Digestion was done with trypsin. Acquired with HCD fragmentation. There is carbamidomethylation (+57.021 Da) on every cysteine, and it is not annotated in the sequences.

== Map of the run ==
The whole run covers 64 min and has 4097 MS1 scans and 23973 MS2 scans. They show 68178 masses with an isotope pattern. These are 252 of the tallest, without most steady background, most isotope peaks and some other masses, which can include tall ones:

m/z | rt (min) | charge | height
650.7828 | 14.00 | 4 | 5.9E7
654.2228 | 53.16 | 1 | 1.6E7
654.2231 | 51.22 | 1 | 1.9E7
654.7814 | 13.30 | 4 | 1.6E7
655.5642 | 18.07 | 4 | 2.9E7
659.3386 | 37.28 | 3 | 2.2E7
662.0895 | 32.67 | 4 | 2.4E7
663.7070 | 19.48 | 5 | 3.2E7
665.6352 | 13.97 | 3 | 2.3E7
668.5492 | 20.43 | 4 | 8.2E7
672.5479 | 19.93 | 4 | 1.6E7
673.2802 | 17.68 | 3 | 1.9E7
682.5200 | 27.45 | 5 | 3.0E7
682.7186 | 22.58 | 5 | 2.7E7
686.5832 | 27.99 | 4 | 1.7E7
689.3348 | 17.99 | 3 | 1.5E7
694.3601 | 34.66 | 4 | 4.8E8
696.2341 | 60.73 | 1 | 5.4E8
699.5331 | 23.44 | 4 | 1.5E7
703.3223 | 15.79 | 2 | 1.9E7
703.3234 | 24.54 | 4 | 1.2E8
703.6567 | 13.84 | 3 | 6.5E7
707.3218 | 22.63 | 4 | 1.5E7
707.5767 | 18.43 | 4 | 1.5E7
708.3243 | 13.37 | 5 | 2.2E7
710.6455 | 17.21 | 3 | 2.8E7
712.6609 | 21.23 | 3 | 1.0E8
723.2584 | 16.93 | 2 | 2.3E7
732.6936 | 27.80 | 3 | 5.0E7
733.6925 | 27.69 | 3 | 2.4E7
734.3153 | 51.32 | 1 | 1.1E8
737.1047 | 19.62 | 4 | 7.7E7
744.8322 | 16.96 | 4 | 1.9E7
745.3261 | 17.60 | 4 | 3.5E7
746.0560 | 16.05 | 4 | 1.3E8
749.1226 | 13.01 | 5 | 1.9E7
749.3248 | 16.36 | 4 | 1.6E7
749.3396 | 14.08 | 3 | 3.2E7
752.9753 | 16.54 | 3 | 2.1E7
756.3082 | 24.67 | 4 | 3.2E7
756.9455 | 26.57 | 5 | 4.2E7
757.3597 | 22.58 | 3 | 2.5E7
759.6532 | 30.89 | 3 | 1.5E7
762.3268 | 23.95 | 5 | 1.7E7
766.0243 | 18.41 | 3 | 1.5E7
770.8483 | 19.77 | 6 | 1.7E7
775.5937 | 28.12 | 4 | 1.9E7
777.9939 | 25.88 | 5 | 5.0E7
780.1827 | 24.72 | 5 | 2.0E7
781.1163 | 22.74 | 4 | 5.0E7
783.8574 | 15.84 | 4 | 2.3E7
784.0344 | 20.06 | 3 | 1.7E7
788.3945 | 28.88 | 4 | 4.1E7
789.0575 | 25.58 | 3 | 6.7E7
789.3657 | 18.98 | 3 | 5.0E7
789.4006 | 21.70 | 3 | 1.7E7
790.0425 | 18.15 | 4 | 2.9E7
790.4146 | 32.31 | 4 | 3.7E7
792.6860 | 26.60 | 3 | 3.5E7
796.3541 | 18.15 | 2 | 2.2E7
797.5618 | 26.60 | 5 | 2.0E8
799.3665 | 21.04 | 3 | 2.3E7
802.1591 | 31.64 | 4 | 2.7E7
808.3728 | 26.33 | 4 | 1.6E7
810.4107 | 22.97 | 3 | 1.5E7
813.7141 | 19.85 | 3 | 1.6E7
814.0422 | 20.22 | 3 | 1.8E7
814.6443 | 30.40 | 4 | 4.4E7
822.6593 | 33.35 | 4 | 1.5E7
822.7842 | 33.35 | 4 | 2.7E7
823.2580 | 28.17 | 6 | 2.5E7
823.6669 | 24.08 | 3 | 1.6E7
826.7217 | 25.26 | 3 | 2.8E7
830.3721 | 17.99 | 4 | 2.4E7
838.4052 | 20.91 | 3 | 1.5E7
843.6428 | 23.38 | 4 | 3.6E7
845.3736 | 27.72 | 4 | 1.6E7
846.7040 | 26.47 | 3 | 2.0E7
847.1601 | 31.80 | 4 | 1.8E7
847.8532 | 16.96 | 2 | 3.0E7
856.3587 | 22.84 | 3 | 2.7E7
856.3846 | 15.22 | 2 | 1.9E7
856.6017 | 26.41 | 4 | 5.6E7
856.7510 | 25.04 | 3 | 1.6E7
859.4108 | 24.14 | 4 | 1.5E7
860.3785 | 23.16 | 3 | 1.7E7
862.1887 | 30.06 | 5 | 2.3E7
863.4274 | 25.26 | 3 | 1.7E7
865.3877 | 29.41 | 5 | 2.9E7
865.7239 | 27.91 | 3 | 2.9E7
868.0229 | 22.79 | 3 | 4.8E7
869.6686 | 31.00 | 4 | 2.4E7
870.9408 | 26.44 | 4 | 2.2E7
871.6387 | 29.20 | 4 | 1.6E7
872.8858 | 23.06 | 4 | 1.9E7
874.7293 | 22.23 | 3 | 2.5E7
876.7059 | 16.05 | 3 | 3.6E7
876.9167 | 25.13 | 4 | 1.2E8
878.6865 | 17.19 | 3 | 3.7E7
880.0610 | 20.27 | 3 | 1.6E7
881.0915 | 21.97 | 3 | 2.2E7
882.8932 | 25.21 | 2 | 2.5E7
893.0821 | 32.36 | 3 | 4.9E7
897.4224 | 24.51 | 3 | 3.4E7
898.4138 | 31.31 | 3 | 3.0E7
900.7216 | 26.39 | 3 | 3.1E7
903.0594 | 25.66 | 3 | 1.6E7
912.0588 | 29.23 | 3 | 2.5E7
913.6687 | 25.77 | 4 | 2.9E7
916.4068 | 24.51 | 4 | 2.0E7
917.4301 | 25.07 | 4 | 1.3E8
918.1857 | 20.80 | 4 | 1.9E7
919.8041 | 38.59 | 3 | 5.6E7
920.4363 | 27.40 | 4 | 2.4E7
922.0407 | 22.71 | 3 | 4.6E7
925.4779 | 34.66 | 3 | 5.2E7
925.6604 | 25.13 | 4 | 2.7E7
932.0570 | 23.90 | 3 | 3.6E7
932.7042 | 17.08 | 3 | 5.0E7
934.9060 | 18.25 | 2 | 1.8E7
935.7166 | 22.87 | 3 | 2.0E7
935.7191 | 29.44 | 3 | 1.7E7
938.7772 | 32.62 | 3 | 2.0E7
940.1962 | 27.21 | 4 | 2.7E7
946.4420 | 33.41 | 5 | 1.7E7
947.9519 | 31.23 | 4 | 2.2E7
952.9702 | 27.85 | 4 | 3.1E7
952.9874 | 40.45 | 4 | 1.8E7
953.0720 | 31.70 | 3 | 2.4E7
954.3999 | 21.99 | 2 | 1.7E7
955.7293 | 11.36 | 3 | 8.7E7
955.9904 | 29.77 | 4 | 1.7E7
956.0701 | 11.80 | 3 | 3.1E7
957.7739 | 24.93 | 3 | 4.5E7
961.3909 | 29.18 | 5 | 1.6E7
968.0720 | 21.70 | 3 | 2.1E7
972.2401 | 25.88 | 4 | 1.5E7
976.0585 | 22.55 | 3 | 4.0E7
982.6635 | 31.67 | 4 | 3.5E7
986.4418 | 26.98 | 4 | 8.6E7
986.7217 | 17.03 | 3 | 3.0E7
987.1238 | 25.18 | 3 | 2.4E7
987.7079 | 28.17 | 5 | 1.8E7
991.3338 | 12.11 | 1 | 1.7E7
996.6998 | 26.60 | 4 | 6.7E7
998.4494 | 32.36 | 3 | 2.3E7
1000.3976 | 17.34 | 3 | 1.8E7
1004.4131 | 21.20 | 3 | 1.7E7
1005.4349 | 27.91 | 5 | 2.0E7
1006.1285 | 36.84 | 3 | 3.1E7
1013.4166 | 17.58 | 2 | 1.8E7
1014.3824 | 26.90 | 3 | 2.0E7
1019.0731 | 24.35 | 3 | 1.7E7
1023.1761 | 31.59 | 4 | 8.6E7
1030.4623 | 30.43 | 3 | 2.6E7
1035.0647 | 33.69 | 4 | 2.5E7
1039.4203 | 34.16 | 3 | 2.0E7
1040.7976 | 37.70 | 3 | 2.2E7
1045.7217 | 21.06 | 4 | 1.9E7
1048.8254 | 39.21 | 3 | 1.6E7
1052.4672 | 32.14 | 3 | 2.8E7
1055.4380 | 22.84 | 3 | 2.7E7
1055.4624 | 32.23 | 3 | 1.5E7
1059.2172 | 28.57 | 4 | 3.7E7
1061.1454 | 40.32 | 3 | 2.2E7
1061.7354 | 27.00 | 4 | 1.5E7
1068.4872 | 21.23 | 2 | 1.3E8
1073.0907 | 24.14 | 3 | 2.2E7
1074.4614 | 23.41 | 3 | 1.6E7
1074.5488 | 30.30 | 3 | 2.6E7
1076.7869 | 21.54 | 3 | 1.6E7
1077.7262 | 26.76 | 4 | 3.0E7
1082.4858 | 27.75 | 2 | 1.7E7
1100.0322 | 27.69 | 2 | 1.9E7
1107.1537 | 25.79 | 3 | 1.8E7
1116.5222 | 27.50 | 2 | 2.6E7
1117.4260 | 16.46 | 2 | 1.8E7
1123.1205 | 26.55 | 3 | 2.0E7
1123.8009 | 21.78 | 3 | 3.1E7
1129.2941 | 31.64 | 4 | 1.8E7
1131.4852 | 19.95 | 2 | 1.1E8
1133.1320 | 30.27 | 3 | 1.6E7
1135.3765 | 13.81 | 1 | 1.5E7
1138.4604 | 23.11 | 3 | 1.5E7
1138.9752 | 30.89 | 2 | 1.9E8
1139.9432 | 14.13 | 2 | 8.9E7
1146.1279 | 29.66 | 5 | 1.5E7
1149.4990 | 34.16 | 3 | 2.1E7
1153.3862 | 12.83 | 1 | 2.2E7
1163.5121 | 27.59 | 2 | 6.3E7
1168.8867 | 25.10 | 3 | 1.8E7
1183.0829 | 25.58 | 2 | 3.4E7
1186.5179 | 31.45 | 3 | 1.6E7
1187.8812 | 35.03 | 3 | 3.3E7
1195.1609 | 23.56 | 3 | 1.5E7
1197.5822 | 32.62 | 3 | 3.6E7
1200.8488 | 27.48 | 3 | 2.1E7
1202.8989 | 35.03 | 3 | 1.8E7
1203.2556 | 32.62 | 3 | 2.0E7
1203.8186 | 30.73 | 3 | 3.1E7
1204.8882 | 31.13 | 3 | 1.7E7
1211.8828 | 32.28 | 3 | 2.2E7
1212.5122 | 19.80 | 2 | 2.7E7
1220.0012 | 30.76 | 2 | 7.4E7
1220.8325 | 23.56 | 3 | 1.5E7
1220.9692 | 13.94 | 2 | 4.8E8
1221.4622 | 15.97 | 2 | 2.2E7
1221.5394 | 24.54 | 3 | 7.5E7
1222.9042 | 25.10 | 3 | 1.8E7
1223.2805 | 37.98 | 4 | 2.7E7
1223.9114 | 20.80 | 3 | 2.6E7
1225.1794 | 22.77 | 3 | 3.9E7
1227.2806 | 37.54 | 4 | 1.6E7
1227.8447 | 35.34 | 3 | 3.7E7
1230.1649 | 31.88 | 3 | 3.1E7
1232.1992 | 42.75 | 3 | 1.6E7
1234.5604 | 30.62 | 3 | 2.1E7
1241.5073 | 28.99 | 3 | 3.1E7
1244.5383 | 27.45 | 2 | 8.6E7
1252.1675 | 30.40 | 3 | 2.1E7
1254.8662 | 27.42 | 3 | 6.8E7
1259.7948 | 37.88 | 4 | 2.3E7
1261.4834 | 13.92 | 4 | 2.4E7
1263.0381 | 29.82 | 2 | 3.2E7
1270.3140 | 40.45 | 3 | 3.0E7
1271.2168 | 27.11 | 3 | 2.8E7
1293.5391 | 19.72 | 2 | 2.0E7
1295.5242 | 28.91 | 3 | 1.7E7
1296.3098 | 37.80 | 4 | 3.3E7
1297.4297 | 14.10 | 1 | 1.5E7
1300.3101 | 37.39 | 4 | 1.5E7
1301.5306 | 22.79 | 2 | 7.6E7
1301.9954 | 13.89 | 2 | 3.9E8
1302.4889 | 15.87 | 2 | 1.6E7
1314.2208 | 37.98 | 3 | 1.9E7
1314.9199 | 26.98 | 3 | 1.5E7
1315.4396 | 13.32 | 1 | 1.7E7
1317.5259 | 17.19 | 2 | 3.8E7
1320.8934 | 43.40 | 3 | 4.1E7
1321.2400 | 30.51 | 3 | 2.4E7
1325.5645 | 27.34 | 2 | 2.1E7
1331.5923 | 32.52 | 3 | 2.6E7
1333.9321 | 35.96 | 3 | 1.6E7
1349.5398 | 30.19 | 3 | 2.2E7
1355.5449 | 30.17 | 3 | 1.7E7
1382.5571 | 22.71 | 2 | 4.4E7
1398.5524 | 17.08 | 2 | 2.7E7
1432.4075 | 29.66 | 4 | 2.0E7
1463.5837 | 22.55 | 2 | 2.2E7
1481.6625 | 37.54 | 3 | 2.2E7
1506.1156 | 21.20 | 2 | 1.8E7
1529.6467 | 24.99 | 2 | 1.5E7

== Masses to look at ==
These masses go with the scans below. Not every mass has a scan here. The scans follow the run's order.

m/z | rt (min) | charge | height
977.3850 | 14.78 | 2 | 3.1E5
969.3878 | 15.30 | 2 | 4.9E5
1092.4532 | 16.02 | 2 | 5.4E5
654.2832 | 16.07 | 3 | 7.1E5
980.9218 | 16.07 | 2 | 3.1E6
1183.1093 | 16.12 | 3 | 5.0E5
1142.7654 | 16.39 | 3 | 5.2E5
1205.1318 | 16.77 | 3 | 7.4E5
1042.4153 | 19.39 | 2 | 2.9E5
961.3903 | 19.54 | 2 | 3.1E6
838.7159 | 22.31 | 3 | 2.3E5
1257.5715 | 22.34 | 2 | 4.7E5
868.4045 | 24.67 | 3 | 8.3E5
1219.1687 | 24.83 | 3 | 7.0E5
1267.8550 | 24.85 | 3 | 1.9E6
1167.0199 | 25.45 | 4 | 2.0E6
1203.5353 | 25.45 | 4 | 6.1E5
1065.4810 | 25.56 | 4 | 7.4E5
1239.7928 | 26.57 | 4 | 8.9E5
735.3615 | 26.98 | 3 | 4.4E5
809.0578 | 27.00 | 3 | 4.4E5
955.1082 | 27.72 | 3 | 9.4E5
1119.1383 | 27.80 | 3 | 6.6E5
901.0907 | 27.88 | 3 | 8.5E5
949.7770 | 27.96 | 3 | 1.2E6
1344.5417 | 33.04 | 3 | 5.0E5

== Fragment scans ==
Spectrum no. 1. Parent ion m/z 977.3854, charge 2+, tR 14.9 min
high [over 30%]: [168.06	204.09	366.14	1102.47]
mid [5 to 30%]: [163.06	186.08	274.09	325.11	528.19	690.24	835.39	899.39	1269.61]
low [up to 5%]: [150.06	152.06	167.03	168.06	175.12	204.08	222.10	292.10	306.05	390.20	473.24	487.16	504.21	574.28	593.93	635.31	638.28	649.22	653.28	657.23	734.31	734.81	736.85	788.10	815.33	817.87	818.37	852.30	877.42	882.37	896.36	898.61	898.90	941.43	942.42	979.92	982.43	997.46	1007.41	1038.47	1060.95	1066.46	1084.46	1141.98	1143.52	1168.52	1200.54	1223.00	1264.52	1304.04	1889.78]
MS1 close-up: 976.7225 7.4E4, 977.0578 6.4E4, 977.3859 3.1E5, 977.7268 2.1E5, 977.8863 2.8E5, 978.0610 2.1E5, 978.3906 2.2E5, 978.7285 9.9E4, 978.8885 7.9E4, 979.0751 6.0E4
What each peak is: HexNAc-2H2O at 168.06, HexNAc-H2O at 186.08, HexNAc at 204.09, HexHexNAc at 366.14, y3 at 390.20, y4-CH4SO at 473.24, Hex2HexNAc at 528.19, y5-CH4SO at 574.28, y5 at 638.28, Y2 2+ at 653.28, Y3 2+ at 734.31, Y3 2+ isotope at 734.81, Y4 2+ at 815.33, Y5 2+ at 896.36, Y0 at 899.39, Y1 at 1102.47
What it could be:
- NFTM[Oxidation]NEK, glycosylated (about 1054 Da of glycan, composition uncertain) - 0.90

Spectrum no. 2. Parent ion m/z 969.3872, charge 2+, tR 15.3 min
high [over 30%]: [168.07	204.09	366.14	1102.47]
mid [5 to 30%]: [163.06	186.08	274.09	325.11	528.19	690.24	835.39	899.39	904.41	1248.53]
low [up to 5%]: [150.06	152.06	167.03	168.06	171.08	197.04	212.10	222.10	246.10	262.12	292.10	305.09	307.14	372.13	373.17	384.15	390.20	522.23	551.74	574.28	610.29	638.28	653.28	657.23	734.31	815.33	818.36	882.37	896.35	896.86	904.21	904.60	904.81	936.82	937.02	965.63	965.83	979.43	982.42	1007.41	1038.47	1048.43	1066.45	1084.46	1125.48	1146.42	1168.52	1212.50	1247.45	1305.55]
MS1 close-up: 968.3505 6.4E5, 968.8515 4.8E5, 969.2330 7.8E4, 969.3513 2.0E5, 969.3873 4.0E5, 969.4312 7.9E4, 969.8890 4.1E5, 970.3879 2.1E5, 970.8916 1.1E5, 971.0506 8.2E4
What each peak is: HexNAc-2H2O at 168.07, HexNAc-H2O at 186.08, HexNAc at 204.09, b2 at 262.12, HexHexNAc at 366.14, y3-NH3 at 373.17, y3 at 390.20, Hex2HexNAc at 528.19, Y1 2+ at 551.74, y5-CH4SO at 574.28, y5 at 638.28, Y2 2+ at 653.28, Y3 2+ at 734.31, Y4 2+ at 815.33, Y5 2+ at 896.35, Y5 2+ isotope at 896.86, Y0 at 899.39, Y1 at 1102.47, Y1+Fuc at 1248.53, Y2 at 1305.55
What it could be:
- NFTM[Oxidation]NEK carrying about 1038 Da of N-glycan of unsettled composition - 0.90

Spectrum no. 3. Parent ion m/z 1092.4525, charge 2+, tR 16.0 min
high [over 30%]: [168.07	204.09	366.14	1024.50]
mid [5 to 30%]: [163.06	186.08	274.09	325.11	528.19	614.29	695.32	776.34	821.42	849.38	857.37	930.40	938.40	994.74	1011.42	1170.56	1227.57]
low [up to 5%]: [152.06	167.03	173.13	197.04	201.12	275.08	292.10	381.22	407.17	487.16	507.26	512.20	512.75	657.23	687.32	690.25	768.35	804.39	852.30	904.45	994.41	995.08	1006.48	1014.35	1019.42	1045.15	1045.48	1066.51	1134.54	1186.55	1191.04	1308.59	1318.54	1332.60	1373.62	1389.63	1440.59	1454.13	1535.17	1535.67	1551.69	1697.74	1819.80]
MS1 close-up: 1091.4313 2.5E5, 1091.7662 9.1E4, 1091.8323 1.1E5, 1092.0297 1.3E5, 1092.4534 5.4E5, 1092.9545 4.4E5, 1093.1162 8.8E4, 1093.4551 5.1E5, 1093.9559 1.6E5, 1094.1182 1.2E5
What each peak is: HexNAc-2H2O at 168.07, a2 at 173.13, HexNAc-H2O at 186.08, b2 at 201.12, HexNAc at 204.09, internal NC at 275.08, HexHexNAc at 366.14, y4 at 507.26, HexHexNAcFuc at 512.20, Y1 2+ at 512.75, Hex2HexNAc at 528.19, Y2 2+ at 614.29, Y2+Fuc 2+ at 687.32, Y3 2+ at 695.32, Y4 2+ at 776.34, Y0 at 821.42, Y5 2+ at 857.37, Y1 at 1024.50, Y1+Fuc at 1170.56, Y2 at 1227.57, Y2+Fuc at 1373.62, Y3 at 1389.63, Y4 at 1551.69
What it could be:
- SLNCTVK carrying about 1362 Da of N-glycan of unsettled composition - 0.90

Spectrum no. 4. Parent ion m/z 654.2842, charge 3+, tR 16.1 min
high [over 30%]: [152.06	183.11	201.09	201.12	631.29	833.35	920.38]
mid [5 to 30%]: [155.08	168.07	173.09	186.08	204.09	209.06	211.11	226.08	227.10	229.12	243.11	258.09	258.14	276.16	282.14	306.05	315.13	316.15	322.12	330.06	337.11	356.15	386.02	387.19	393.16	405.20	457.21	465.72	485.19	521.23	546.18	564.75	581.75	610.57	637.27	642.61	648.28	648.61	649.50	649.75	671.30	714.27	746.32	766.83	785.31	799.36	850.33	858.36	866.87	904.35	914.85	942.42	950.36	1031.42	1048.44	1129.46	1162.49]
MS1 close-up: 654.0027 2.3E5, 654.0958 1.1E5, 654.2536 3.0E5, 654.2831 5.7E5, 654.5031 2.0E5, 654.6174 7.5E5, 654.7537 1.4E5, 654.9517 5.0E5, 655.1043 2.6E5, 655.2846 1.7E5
What each peak is: internal AE-CO at 173.09, internal AE at 201.09, a2 at 201.12, b2-H2O at 211.11, internal PE at 227.10, b2 at 229.12, internal NQ at 243.11, y2-H2O at 258.14, y2 at 276.16, b3-H2O at 282.14, internal AEN at 315.13, y5 2+ at 316.15, internal PEE at 356.15, y3-H2O at 387.19, y3 at 405.20, internal PEEE at 485.19, y10 2+ at 581.75, y5 at 631.29, y11-NH3 2+ at 637.27, precursor-H2O 3+ at 648.28, precursor-NH3 3+ at 648.61, b6 at 671.30, y6 at 746.32, y13 2+ at 766.83, b7 at 799.36, y7 at 833.35, y15-NH3 2+ at 858.36, y15 2+ at 866.87, y8 at 920.38, y9-NH3 at 1031.42, y9 at 1048.44, y10 at 1162.49
What it could be:
- EVAENQQNQSSDPEEEK - 0.99

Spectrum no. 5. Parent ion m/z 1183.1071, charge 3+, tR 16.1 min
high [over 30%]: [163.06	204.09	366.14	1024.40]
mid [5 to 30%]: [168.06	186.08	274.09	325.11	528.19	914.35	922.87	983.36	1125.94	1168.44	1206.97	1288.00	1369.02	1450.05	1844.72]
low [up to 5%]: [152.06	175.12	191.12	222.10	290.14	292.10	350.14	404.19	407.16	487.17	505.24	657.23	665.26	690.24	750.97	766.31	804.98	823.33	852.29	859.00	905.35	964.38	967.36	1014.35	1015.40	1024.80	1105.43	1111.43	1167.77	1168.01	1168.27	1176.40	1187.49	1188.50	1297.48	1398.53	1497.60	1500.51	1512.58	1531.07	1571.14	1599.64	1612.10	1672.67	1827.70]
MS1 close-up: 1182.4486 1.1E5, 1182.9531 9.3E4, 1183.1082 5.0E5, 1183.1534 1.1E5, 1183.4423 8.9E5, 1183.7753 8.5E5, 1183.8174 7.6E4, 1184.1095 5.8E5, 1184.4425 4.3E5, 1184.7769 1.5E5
What each peak is: HexNAc-2H2O at 168.06, y1 at 175.12, HexNAc-H2O at 186.08, a2 at 191.12, HexNAc at 204.09, y2 at 290.14, HexHexNAc at 366.14, y3 at 404.19, y4 at 505.24, Hex2HexNAc at 528.19, y5 at 665.26, Y2 3+ at 750.97, y6 at 766.31, Y3 3+ at 804.98, y7 at 823.33, Y4 3+ at 859.00, Y0 2+ at 922.87, y8 at 983.36, Y1 2+ at 1024.40, y9 at 1111.43, Y2 2+ at 1125.94, y10 at 1168.44, Y3 2+ at 1206.97, Y4 2+ at 1288.00, y11 at 1297.48, Y5 2+ at 1369.02, y12 at 1398.53, y13 at 1512.58, Y0 at 1844.72
What it could be:
- FANNTEGQCGTCTNDR, glycosylated (about 1703 Da of glycan, composition uncertain) - 0.90

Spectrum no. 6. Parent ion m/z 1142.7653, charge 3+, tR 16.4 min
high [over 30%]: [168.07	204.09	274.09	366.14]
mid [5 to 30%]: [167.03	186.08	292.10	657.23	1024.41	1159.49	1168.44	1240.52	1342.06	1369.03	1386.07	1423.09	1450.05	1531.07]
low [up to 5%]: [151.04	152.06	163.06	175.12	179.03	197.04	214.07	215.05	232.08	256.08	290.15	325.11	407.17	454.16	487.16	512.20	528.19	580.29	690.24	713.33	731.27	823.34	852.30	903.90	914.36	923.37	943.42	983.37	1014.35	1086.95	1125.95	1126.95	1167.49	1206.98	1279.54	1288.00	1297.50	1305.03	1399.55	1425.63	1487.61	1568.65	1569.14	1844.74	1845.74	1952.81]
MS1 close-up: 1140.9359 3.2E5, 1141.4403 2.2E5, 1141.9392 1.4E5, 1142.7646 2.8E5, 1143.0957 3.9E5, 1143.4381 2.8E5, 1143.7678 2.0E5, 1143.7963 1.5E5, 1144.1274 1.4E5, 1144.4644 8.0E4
What each peak is: HexNAc-2H2O at 168.07, y1 at 175.12, HexNAc-H2O at 186.08, HexNAc at 204.09, y2 at 290.15, HexHexNAc at 366.14, Hex2HexNAc at 528.19, y7 at 823.34, y8 at 983.37, Y1 2+ at 1024.41, Y2 2+ at 1125.95, y10 at 1168.44, Y3 2+ at 1206.98, Y4 2+ at 1288.00, y11 at 1297.50, Y5 2+ at 1369.03, Y0 at 1844.74, Y0 isotope at 1845.74
What it could be:
- FANNTEGQCGTCTNDR with an N-glycan of about 1582 Da, composition not settled - 0.90

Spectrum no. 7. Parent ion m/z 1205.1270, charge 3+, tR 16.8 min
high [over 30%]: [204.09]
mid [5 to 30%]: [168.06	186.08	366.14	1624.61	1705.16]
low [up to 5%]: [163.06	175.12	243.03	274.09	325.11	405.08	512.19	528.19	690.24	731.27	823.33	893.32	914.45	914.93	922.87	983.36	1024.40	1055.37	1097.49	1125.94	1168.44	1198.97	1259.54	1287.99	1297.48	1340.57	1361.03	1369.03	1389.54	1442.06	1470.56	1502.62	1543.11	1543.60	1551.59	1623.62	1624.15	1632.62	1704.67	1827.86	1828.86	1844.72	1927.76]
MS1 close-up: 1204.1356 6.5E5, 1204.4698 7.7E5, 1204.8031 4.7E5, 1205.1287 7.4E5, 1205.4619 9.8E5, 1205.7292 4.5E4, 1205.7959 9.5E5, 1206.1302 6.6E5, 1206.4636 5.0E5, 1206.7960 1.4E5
What each peak is: HexNAc-2H2O at 168.06, y1 at 175.12, HexNAc-H2O at 186.08, HexNAc at 204.09, HexHexNAc at 366.14, HexHexNAcFuc at 512.19, Hex2HexNAc at 528.19, y7 at 823.33, Y0 2+ at 922.87, y8 at 983.36, Y1 2+ at 1024.40, Y2 2+ at 1125.94, y10 at 1168.44, Y2+Fuc 2+ at 1198.97, Y4 2+ at 1287.99, y11 at 1297.48, Y5 2+ at 1369.03, Y0 at 1844.72
What it could be:
- FAN[Glycan:HexNAc4Hex5Fuc1]NTEGQCGTCTNDR - 0.90

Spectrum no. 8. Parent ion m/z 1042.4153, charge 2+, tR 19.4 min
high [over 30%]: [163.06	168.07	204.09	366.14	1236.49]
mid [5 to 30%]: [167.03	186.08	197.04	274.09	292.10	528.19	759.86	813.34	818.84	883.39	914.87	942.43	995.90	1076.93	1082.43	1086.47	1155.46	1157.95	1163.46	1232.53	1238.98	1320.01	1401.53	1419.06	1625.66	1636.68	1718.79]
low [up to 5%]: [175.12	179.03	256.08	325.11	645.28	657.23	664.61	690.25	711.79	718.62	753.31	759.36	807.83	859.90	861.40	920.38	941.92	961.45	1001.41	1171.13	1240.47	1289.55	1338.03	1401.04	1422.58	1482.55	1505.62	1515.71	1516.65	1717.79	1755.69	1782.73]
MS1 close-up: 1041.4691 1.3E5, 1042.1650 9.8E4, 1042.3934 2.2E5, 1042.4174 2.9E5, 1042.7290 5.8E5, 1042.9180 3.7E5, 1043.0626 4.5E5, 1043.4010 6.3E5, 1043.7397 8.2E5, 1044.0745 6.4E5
What each peak is: no ion series assigned
What it could be: no confident match

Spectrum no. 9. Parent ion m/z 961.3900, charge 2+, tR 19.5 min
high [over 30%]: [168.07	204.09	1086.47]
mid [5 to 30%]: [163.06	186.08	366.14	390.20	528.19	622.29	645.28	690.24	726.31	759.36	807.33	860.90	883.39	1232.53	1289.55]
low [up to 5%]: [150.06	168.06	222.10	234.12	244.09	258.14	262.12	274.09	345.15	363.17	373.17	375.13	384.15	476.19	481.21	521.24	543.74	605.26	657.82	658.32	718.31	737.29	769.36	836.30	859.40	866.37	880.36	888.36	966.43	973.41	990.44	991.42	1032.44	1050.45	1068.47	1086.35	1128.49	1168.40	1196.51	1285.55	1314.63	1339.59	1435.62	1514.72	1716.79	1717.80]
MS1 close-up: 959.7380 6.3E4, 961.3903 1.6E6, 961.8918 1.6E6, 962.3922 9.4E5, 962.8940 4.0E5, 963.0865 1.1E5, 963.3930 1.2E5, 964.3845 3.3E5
What each peak is: HexNAc-2H2O at 168.07, HexNAc-H2O at 186.08, HexNAc at 204.09, a2 at 234.12, internal NE at 244.09, y2-H2O at 258.14, b2 at 262.12, b3-H2O at 345.15, b3 at 363.17, HexHexNAc at 366.14, y3-NH3 at 373.17, internal MNE at 375.13, y3 at 390.20, b4-H2O at 476.19, y4 at 521.24, Hex2HexNAc at 528.19, Y1 2+ at 543.74, y5-NH3 at 605.26, y5 at 622.29, Y2 2+ at 645.28, Y2+Fuc 2+ at 718.31, Y3 2+ at 726.31, b6 at 737.29, y6 at 769.36, Y4 2+ at 807.33, Y0 at 883.39, Y5 2+ at 888.36, Y1 at 1086.47, Y1+Fuc at 1232.53, Y2 at 1289.55, Y2+Fuc at 1435.62
What it could be:
- N[Glycan:HexNAc2Hex3Fuc1]FTMNEK - 0.90

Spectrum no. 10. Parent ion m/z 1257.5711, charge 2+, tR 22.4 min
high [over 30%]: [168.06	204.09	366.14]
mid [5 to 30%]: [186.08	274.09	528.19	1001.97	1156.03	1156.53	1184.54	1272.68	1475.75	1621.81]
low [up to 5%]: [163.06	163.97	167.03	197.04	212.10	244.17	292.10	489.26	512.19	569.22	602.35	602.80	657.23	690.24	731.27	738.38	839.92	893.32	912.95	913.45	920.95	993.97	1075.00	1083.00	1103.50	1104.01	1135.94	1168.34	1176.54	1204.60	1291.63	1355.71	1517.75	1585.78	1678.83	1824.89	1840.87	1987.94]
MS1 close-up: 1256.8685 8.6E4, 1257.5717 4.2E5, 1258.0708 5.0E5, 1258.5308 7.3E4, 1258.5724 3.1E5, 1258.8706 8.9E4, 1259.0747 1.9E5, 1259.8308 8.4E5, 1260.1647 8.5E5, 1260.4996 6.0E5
What each peak is: HexNAc-2H2O at 168.06, HexNAc-H2O at 186.08, HexNAc at 204.09, internal PN at 212.10, y2 at 244.17, HexHexNAc at 366.14, y5 at 489.26, HexHexNAcFuc at 512.19, Hex2HexNAc at 528.19, y6 at 602.35, Y1 2+ at 738.38, Y2 2+ at 839.92, Y2+Fuc 2+ at 912.95, Y2+Fuc 2+ isotope at 913.45, Y3 2+ at 920.95, Y4 2+ at 1001.97, Y5 2+ at 1083.00, Y0 at 1272.68, Y1 at 1475.75, Y1+Fuc at 1621.81, Y2 at 1678.83, Y2+Fuc at 1824.89, Y3 at 1840.87
What it could be:
- ALSPNSTISSAPK carrying about 1241 Da of N-glycan of unsettled composition - 0.90

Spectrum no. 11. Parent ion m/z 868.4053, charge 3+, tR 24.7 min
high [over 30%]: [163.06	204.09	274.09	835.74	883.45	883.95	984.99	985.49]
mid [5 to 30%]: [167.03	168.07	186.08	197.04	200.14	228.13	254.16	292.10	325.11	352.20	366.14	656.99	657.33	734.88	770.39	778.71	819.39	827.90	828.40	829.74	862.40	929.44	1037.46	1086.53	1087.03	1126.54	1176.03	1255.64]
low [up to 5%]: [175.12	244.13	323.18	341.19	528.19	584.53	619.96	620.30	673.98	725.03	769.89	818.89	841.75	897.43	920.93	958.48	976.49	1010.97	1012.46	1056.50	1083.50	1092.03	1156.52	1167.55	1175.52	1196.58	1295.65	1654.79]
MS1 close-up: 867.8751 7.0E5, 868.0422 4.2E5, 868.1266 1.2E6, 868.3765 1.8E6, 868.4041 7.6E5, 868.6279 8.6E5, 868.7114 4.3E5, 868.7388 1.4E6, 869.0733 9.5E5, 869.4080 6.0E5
What each peak is: y1 at 175.12, b2 at 254.16, b3-H3PO4 at 323.18, internal RPS at 341.19, y3-NH3 at 352.20, y14 2+ at 734.88, precursor-H3PO4 3+ at 835.74, precursor-H2O 3+ at 862.40, y8-H2O at 883.45, y9 at 958.48, b11-H3PO4 at 1037.46, y22-NH3 2+ at 1083.50, y22 2+ at 1092.03, y23-H3PO4 2+ at 1126.54, y23 2+ at 1175.52, y12 at 1255.64
What it could be:
- RPS[Phospho]GTGTGPEDGRPSLGSPYGQPPR - 0.20
- RPSGT[Phospho]GTGPEDGRPSLGSPYGQPPR - 0.15
- RPSGTGT[Phospho]GPEDGRPSLGSPYGQPPR - 0.10
- other - 0.55
Same sequence; the site is what is uncertain.

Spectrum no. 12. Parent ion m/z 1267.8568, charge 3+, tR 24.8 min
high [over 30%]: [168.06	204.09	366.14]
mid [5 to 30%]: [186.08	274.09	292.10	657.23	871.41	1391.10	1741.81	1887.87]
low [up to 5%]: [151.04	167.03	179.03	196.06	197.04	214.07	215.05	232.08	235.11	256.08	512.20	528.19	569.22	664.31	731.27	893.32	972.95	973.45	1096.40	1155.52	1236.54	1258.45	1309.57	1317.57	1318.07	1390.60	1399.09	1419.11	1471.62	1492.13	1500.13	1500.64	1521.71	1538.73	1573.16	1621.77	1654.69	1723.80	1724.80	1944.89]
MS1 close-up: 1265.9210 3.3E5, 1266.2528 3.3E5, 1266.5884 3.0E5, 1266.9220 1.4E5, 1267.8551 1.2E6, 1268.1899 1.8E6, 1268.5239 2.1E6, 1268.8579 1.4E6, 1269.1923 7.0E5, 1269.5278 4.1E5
What each peak is: no ion series assigned
What it could be: unknown

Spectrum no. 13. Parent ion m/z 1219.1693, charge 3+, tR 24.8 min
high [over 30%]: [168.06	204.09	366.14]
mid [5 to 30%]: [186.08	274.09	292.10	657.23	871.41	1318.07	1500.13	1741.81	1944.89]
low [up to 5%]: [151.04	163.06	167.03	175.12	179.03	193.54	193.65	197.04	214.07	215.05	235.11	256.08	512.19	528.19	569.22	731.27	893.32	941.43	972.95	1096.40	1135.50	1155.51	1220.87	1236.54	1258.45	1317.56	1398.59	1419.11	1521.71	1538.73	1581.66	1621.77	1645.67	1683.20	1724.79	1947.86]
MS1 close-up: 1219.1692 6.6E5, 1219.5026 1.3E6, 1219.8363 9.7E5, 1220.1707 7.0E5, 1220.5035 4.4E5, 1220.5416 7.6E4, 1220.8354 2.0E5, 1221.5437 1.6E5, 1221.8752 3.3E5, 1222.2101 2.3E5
What each peak is: no ion series assigned
What it could be: no peptide assigned

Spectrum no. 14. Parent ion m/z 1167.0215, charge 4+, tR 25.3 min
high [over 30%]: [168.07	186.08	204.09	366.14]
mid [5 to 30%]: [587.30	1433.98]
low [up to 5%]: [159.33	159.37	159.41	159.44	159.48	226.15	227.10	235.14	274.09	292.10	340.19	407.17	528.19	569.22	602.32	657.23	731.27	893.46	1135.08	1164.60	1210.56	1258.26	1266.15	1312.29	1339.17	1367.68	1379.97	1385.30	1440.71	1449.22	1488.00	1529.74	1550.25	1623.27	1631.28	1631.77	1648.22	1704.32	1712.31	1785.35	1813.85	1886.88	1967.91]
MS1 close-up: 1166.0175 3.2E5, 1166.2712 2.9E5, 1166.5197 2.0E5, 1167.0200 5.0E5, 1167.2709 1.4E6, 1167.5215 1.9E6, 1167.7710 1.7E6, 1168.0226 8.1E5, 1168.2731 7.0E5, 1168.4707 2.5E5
What each peak is: no ion series assigned
What it could be: none found

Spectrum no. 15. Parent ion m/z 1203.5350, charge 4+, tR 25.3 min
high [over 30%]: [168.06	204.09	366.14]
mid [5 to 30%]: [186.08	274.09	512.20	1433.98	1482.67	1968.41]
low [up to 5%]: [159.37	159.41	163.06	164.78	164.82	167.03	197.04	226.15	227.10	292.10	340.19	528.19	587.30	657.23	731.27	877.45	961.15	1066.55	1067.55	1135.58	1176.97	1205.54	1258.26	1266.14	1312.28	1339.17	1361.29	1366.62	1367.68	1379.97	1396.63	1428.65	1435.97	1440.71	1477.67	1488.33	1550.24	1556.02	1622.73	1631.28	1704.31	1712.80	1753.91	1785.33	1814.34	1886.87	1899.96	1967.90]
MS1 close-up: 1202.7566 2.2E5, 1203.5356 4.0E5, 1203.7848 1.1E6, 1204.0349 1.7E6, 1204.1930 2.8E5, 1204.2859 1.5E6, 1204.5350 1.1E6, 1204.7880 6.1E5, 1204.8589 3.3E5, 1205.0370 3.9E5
What each peak is: no ion series assigned
What it could be: not identified

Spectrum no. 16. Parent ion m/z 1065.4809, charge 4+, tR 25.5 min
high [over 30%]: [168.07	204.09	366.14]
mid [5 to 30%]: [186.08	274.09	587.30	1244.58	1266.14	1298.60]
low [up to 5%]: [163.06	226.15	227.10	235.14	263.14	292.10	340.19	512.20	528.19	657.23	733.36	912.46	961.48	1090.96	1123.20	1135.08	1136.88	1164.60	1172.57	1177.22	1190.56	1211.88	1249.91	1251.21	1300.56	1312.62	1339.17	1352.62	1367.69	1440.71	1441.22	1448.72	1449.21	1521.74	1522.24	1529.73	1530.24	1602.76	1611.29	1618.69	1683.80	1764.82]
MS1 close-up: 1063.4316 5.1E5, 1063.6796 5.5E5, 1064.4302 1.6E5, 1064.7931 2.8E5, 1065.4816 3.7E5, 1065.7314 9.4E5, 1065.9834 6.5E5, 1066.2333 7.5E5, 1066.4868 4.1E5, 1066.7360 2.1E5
What each peak is: no ion series assigned
What it could be: not identified

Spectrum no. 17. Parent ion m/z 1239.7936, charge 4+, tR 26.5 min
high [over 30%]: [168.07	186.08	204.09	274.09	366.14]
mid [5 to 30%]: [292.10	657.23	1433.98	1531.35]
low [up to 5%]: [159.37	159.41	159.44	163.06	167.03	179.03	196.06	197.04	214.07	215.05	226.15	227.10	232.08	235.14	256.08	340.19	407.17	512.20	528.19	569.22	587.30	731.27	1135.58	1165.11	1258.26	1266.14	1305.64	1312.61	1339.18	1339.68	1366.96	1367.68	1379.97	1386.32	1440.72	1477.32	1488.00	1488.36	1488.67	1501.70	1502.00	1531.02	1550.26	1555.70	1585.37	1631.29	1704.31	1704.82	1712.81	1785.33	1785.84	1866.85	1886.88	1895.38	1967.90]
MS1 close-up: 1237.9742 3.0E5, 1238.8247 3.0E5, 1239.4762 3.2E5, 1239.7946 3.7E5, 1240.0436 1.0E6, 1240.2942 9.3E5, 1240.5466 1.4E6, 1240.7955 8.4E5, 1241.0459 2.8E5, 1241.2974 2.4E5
What each peak is: no ion series assigned
What it could be: no confident match

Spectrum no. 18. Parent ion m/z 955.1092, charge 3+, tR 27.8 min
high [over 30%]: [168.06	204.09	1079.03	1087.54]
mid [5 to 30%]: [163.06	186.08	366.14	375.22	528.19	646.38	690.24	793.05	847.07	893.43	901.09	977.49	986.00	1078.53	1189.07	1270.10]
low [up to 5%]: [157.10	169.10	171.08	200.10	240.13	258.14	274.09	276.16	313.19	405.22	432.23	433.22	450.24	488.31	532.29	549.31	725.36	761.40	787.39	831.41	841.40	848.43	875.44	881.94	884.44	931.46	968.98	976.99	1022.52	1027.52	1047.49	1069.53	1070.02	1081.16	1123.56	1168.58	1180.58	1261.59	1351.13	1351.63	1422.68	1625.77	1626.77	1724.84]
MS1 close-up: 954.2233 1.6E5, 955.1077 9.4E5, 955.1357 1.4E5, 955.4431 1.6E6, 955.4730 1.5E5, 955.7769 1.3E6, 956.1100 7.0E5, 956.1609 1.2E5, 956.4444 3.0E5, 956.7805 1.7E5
What each peak is: internal VG at 157.10, HexNAc-2H2O at 168.06, HexNAc-H2O at 186.08, b2 at 200.10, HexNAc at 204.09, y2-H2O at 258.14, y2 at 276.16, b3 at 313.19, HexHexNAc at 366.14, y3 at 375.22, b4-H2O at 432.23, b4-NH3 at 433.22, b4 at 450.24, y4 at 488.31, Hex2HexNAc at 528.19, b5-NH3 at 532.29, b5 at 549.31, y6 at 646.38, Y1 3+ at 725.36, y7 at 761.40, Y2 3+ at 793.05, b8-NH3 at 831.41, Y3 3+ at 847.07, b8 at 848.43, y8 at 875.44, Y4 3+ at 901.09, Y0 2+ at 986.00, y9 at 1022.52, b10-H2O at 1078.53, Y1 2+ at 1087.54, y10 at 1123.56, Y2 2+ at 1189.07, Y3 2+ at 1270.10, Y4 2+ at 1351.13, Y4 2+ isotope at 1351.63, y13 at 1422.68
What it could be:
- QAIHVGN[Glycan:HexNAc2Hex3]QTFNDGTIVEK - 0.90

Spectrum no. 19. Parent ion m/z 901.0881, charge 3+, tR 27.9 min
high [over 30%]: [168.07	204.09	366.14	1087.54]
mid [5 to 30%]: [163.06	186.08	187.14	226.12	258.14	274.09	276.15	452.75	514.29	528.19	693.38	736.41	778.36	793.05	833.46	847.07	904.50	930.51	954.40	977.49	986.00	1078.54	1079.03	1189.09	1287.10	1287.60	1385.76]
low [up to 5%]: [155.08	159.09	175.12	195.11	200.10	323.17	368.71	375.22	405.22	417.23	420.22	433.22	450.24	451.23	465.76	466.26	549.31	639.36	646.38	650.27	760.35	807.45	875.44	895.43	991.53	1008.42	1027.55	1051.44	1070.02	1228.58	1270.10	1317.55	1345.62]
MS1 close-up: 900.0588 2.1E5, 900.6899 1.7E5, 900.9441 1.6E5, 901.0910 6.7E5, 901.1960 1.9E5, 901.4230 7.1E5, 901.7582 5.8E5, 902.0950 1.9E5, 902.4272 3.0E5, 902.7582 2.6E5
What each peak is: HexNAc-2H2O at 168.07, HexNAc-H2O at 186.08, b2 at 200.10, HexNAc at 204.09, y2-H2O at 258.14, y2 at 276.15, HexHexNAc at 366.14, y3 at 375.22, b4-NH3 at 433.22, b4 at 450.24, Hex2HexNAc at 528.19, b5 at 549.31, y6 at 646.38, Y2 3+ at 793.05, Y3 3+ at 847.07, y8 at 875.44, Y0 2+ at 986.00, b10-H2O at 1078.54, Y1 2+ at 1087.54, Y3 2+ at 1270.10
What it could be:
- QAIHVGNQTFNDGTIVEK plus an N-glycan near 730 Da; its composition is open - 0.90

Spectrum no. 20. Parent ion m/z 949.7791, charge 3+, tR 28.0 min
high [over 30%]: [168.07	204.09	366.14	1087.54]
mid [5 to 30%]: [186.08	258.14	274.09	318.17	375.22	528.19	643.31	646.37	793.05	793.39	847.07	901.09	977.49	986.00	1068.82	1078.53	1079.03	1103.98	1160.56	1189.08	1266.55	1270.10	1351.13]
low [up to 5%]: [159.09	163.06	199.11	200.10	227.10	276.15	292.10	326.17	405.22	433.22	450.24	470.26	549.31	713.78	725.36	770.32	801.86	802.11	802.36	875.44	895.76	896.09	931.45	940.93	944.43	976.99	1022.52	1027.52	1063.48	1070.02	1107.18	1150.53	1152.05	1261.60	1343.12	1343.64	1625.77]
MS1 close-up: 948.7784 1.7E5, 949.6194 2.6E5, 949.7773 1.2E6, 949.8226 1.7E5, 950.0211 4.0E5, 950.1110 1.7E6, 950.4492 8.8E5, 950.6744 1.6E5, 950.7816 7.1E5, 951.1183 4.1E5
What each peak is: HexNAc-2H2O at 168.07, HexNAc-H2O at 186.08, b2 at 200.10, HexNAc at 204.09, y2-H2O at 258.14, y2 at 276.15, HexHexNAc at 366.14, y3 at 375.22, b4-NH3 at 433.22, b4 at 450.24, Hex2HexNAc at 528.19, b5 at 549.31, y6 at 646.37, Y1 3+ at 725.36, Y2 3+ at 793.05, Y2 3+ isotope at 793.39, Y3 3+ at 847.07, y8 at 875.44, Y4 3+ at 901.09, Y0 2+ at 986.00, y9 at 1022.52, b10-H2O at 1078.53, Y1 2+ at 1087.54, Y1+Fuc 2+ at 1160.56, Y2 2+ at 1189.08, Y3 2+ at 1270.10, Y4 2+ at 1351.13
What it could be:
- QAIHVGNQTFNDGTIVEK with an N-glycan of about 876 Da, composition not settled - 0.90

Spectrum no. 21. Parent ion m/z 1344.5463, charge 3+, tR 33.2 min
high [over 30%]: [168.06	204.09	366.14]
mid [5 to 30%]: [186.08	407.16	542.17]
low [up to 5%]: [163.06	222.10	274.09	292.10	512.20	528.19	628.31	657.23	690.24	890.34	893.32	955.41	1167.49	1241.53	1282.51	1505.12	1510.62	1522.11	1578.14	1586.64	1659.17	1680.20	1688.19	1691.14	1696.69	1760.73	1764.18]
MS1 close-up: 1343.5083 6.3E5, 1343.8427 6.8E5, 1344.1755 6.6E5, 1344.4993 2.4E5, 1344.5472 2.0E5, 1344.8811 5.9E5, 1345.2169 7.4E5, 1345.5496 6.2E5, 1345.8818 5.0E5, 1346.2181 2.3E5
What each peak is: HexNAc-2H2O at 168.06, HexNAc-H2O at 186.08, HexNAc at 204.09, HexHexNAc at 366.14, HexHexNAcFuc at 512.20, Hex2HexNAc at 528.19, y5 at 628.31, y8 at 955.41, y10 at 1167.49, Y1 2+ at 1241.53, y11 at 1282.51, Y4 2+ at 1505.12, y13 at 1510.62
What it could be:
- NATYGYVLDDPDPDDGFNYK, glycosylated (about 1753 Da of glycan, composition uncertain) - 0.90

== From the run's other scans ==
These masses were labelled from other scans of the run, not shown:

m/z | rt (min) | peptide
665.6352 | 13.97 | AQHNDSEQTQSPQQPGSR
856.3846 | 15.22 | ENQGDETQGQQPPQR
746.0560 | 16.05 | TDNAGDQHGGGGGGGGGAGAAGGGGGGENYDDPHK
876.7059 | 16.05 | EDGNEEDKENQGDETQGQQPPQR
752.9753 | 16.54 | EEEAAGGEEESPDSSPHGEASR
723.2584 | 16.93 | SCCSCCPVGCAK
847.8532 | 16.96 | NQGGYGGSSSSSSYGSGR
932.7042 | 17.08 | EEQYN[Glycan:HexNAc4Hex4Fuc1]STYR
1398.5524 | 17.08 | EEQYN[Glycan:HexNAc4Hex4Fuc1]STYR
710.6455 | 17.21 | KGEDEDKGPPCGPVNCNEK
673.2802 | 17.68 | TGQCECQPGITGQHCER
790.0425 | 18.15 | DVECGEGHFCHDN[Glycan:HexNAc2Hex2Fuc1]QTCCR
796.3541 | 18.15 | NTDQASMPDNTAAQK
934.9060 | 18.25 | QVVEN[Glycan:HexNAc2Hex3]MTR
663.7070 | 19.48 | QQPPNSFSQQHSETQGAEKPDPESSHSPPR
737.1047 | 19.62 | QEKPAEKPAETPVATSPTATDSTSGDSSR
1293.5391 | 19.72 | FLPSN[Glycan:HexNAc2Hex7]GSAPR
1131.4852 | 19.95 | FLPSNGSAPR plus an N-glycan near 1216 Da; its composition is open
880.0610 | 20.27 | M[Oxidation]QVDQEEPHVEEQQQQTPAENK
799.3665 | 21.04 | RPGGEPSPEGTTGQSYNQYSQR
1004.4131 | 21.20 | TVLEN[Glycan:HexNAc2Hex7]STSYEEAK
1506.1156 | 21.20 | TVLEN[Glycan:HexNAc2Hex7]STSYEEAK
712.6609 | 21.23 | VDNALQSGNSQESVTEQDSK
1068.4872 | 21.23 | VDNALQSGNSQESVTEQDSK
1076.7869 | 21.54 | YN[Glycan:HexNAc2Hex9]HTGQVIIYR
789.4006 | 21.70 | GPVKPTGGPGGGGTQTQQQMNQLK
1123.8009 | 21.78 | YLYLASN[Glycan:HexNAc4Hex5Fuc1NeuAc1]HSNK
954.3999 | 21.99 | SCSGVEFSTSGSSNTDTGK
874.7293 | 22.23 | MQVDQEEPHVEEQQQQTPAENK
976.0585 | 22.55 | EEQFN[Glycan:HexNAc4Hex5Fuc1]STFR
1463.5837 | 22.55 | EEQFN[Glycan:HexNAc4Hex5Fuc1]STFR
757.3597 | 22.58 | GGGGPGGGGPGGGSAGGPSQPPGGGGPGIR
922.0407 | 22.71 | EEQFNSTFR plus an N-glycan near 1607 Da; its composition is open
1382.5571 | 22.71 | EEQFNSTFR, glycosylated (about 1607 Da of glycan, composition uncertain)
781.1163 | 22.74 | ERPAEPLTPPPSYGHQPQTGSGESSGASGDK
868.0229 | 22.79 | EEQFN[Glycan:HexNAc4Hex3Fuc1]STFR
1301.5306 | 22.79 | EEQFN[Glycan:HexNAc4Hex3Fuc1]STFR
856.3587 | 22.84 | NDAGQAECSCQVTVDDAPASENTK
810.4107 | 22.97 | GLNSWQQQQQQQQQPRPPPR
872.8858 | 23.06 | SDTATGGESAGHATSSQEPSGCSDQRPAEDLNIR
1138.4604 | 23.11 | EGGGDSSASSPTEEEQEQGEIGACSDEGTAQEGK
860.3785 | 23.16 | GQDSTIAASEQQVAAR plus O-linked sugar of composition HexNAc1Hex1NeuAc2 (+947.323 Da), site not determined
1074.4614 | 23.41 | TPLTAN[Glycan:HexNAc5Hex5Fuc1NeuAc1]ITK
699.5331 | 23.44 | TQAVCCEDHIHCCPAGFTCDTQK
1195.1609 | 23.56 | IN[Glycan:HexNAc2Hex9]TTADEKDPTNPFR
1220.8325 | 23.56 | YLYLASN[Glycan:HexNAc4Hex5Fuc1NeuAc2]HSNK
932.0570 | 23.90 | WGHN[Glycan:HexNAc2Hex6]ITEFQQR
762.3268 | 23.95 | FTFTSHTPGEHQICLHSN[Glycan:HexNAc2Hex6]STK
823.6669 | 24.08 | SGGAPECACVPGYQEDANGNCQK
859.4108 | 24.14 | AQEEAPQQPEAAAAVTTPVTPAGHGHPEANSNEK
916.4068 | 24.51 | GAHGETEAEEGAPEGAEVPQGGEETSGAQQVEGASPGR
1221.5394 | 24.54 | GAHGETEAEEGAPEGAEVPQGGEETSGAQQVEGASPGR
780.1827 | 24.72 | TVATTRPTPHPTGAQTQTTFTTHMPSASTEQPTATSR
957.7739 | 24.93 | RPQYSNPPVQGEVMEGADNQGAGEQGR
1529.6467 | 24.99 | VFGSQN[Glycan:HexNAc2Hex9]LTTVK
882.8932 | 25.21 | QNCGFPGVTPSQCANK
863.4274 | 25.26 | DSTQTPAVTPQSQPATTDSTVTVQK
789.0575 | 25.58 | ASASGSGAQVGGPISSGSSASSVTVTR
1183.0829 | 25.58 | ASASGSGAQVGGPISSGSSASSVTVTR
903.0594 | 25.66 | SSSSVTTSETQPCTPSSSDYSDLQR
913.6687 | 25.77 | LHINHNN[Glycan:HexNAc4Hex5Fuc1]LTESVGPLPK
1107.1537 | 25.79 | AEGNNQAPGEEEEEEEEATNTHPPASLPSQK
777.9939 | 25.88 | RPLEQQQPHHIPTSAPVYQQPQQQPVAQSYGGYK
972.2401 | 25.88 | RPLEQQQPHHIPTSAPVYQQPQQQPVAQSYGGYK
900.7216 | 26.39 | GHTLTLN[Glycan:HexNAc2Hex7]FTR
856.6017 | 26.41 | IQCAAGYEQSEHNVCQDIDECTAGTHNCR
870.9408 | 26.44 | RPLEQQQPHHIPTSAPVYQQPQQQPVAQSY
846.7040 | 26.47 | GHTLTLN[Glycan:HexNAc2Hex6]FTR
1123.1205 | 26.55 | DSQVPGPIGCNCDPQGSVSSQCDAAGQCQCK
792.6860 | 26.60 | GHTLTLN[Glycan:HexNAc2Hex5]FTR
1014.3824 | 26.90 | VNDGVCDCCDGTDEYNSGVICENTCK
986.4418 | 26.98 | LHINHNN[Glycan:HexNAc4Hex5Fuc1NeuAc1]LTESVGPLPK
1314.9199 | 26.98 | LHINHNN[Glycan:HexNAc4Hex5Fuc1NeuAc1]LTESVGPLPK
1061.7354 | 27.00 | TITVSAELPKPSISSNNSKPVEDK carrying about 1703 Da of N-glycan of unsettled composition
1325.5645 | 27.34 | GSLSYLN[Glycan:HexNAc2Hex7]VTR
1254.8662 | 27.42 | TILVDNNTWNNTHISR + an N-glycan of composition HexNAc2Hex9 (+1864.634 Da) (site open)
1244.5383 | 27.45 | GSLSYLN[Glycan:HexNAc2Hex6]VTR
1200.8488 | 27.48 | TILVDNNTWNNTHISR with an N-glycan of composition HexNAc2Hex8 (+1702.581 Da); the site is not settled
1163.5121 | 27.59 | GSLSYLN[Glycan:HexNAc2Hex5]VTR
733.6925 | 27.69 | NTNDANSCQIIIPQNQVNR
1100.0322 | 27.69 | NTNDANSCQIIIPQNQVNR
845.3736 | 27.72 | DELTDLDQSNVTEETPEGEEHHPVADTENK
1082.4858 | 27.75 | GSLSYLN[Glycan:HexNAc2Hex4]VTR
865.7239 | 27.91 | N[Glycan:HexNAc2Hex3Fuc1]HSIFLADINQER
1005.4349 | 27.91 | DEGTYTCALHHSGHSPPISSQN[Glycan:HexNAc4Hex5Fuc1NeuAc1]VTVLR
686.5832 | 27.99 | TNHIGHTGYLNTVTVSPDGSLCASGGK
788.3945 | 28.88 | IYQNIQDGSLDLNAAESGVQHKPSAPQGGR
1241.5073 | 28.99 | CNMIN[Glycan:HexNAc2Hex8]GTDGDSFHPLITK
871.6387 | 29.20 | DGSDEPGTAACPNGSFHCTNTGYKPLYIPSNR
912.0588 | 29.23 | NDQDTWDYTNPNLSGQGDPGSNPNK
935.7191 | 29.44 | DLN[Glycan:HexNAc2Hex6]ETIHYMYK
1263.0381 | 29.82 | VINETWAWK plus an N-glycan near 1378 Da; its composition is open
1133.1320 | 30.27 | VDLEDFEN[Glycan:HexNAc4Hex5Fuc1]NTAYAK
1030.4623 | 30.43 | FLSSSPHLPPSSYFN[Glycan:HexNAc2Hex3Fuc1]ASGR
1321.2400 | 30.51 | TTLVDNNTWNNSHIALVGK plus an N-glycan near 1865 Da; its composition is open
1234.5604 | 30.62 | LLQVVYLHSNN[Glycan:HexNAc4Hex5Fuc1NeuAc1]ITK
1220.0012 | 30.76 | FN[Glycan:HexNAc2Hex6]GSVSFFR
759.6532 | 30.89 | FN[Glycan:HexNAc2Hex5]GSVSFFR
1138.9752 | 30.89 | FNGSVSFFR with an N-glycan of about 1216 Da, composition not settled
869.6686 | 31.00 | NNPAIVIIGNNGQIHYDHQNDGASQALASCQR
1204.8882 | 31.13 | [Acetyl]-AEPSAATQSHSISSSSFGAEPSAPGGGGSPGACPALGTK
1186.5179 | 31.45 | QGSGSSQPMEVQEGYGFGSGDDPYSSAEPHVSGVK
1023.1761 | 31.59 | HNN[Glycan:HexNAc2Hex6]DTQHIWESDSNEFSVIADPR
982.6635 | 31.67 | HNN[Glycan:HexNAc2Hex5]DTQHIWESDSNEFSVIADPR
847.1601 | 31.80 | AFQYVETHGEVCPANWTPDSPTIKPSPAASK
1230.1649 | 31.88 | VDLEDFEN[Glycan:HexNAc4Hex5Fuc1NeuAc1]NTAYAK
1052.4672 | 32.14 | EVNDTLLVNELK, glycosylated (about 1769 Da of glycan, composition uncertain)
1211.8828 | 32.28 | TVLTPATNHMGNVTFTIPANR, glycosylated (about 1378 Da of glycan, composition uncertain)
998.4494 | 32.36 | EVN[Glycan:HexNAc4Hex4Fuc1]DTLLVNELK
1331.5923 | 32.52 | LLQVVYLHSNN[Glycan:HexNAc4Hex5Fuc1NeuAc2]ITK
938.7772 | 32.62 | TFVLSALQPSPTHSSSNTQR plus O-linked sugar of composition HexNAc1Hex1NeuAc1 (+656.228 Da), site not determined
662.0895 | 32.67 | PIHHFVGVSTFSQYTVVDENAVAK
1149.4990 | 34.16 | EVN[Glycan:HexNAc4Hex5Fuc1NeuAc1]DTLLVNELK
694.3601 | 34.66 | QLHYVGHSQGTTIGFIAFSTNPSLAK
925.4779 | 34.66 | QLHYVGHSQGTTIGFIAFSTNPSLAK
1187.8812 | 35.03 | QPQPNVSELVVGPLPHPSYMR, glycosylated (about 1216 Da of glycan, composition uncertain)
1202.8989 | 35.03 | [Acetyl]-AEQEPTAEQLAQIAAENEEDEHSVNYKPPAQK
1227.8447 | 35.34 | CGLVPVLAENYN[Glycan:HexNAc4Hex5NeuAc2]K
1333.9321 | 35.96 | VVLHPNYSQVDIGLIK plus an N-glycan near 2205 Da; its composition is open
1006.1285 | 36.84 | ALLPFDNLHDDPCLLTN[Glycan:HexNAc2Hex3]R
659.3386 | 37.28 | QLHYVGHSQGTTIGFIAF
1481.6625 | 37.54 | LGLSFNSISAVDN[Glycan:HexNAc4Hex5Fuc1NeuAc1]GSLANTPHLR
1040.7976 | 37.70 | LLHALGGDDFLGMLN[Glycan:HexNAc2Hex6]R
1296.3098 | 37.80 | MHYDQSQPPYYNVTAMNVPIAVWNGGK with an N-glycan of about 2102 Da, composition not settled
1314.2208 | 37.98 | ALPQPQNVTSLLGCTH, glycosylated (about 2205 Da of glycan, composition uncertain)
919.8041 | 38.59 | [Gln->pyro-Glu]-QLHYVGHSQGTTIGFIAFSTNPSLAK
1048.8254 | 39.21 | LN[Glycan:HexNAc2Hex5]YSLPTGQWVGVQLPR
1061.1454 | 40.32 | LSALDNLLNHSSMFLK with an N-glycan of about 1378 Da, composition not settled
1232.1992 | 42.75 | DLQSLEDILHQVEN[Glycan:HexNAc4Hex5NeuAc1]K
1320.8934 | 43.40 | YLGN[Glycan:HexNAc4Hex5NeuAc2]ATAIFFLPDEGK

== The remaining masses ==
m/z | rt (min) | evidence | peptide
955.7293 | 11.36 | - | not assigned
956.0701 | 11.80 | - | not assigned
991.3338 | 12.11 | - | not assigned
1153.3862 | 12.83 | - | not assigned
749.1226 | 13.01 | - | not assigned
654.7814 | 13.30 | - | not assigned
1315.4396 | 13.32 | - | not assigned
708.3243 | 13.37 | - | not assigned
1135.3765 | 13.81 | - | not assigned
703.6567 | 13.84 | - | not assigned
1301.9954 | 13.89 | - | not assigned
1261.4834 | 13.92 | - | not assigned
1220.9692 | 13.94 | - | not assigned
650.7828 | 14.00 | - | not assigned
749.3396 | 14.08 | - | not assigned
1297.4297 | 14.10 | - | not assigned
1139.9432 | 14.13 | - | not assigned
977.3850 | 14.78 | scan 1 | NFTM[Oxidation]NEK carrying about 1054 Da of N-glycan of unsettled composition
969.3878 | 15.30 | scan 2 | NFTM[Oxidation]NEK plus an N-glycan near 1038 Da; its composition is open
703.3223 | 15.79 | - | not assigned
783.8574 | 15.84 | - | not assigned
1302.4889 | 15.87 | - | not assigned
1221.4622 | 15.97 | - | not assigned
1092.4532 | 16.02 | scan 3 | SLNCTVK with an N-glycan of about 1362 Da, composition not settled
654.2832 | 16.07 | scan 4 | EVAENQQNQSSDPEEEK
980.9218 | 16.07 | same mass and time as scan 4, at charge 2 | EVAENQQNQSSDPEEEK
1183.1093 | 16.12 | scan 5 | FANNTEGQCGTCTNDR plus an N-glycan near 1703 Da; its composition is open
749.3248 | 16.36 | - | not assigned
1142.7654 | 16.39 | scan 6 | FANNTEGQCGTCTNDR, glycosylated (about 1582 Da of glycan, composition uncertain)
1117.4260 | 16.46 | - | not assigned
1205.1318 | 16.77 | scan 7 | FAN[Glycan:HexNAc4Hex5Fuc1]NTEGQCGTCTNDR
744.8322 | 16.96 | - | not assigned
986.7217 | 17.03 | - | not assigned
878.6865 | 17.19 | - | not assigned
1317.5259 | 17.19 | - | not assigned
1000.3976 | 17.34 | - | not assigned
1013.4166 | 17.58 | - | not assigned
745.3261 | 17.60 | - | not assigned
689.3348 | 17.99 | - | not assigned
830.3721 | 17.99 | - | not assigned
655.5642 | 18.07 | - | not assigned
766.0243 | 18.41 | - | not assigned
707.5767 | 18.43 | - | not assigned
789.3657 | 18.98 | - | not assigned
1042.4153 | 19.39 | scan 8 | not assigned
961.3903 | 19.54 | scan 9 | N[Glycan:HexNAc2Hex3Fuc1]FTMNEK
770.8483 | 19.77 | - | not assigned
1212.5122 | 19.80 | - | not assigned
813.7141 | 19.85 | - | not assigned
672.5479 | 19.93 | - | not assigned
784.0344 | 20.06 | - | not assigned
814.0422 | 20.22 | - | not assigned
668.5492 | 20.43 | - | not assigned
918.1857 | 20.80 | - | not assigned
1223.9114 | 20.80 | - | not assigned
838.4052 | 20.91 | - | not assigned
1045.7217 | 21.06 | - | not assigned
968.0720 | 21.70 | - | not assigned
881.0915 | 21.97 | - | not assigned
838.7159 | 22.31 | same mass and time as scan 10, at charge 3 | ALSPNSTISSAPK carrying about 1241 Da of N-glycan of unsettled composition
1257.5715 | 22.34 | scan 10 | ALSPNSTISSAPK with an N-glycan of about 1241 Da, composition not settled
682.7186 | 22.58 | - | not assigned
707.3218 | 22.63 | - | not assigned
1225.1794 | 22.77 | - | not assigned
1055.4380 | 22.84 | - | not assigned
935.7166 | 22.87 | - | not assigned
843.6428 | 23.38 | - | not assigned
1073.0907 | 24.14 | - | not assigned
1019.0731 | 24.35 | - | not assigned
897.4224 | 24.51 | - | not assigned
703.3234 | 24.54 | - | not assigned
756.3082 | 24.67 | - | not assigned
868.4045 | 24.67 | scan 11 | RPS[Phospho]GTGTGPEDGRPSLGSPYGQPPR (only a guess)
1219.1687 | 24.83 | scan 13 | not assigned
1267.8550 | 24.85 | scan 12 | not assigned
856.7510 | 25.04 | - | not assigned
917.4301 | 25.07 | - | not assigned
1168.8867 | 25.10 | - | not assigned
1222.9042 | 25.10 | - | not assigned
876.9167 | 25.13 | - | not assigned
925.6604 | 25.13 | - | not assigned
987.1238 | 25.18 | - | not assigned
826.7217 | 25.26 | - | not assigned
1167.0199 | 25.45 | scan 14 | not assigned
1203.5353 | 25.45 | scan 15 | not assigned
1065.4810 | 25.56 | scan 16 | not assigned
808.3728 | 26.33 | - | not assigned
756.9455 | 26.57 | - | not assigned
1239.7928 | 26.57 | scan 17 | not assigned
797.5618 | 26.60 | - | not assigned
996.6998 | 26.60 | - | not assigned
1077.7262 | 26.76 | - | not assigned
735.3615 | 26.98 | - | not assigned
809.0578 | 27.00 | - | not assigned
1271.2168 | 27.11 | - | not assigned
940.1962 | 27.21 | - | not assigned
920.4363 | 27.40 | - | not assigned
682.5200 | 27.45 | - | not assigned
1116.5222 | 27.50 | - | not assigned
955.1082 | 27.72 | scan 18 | QAIHVGN[Glycan:HexNAc2Hex3]QTFNDGTIVEK
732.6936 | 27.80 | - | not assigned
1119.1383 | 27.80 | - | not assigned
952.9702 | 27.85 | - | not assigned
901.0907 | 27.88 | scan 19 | QAIHVGNQTFNDGTIVEK with an N-glycan of about 730 Da, composition not settled
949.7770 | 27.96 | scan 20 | QAIHVGNQTFNDGTIVEK plus an N-glycan near 876 Da; its composition is open
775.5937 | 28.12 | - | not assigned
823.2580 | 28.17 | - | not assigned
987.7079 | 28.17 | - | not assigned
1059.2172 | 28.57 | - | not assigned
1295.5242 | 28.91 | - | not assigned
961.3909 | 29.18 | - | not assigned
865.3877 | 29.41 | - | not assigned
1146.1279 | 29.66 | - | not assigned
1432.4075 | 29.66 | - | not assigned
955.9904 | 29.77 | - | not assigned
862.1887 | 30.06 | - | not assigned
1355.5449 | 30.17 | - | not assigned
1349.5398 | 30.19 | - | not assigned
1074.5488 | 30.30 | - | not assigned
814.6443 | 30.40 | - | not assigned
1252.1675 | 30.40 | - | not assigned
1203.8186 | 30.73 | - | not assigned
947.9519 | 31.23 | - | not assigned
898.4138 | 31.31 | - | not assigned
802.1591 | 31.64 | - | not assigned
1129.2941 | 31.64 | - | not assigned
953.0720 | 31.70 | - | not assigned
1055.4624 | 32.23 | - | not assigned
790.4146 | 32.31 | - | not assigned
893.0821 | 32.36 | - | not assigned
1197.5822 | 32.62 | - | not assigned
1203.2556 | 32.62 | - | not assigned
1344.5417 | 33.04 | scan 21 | NATYGYVLDDPDPDDGFNYK plus an N-glycan near 1753 Da; its composition is open
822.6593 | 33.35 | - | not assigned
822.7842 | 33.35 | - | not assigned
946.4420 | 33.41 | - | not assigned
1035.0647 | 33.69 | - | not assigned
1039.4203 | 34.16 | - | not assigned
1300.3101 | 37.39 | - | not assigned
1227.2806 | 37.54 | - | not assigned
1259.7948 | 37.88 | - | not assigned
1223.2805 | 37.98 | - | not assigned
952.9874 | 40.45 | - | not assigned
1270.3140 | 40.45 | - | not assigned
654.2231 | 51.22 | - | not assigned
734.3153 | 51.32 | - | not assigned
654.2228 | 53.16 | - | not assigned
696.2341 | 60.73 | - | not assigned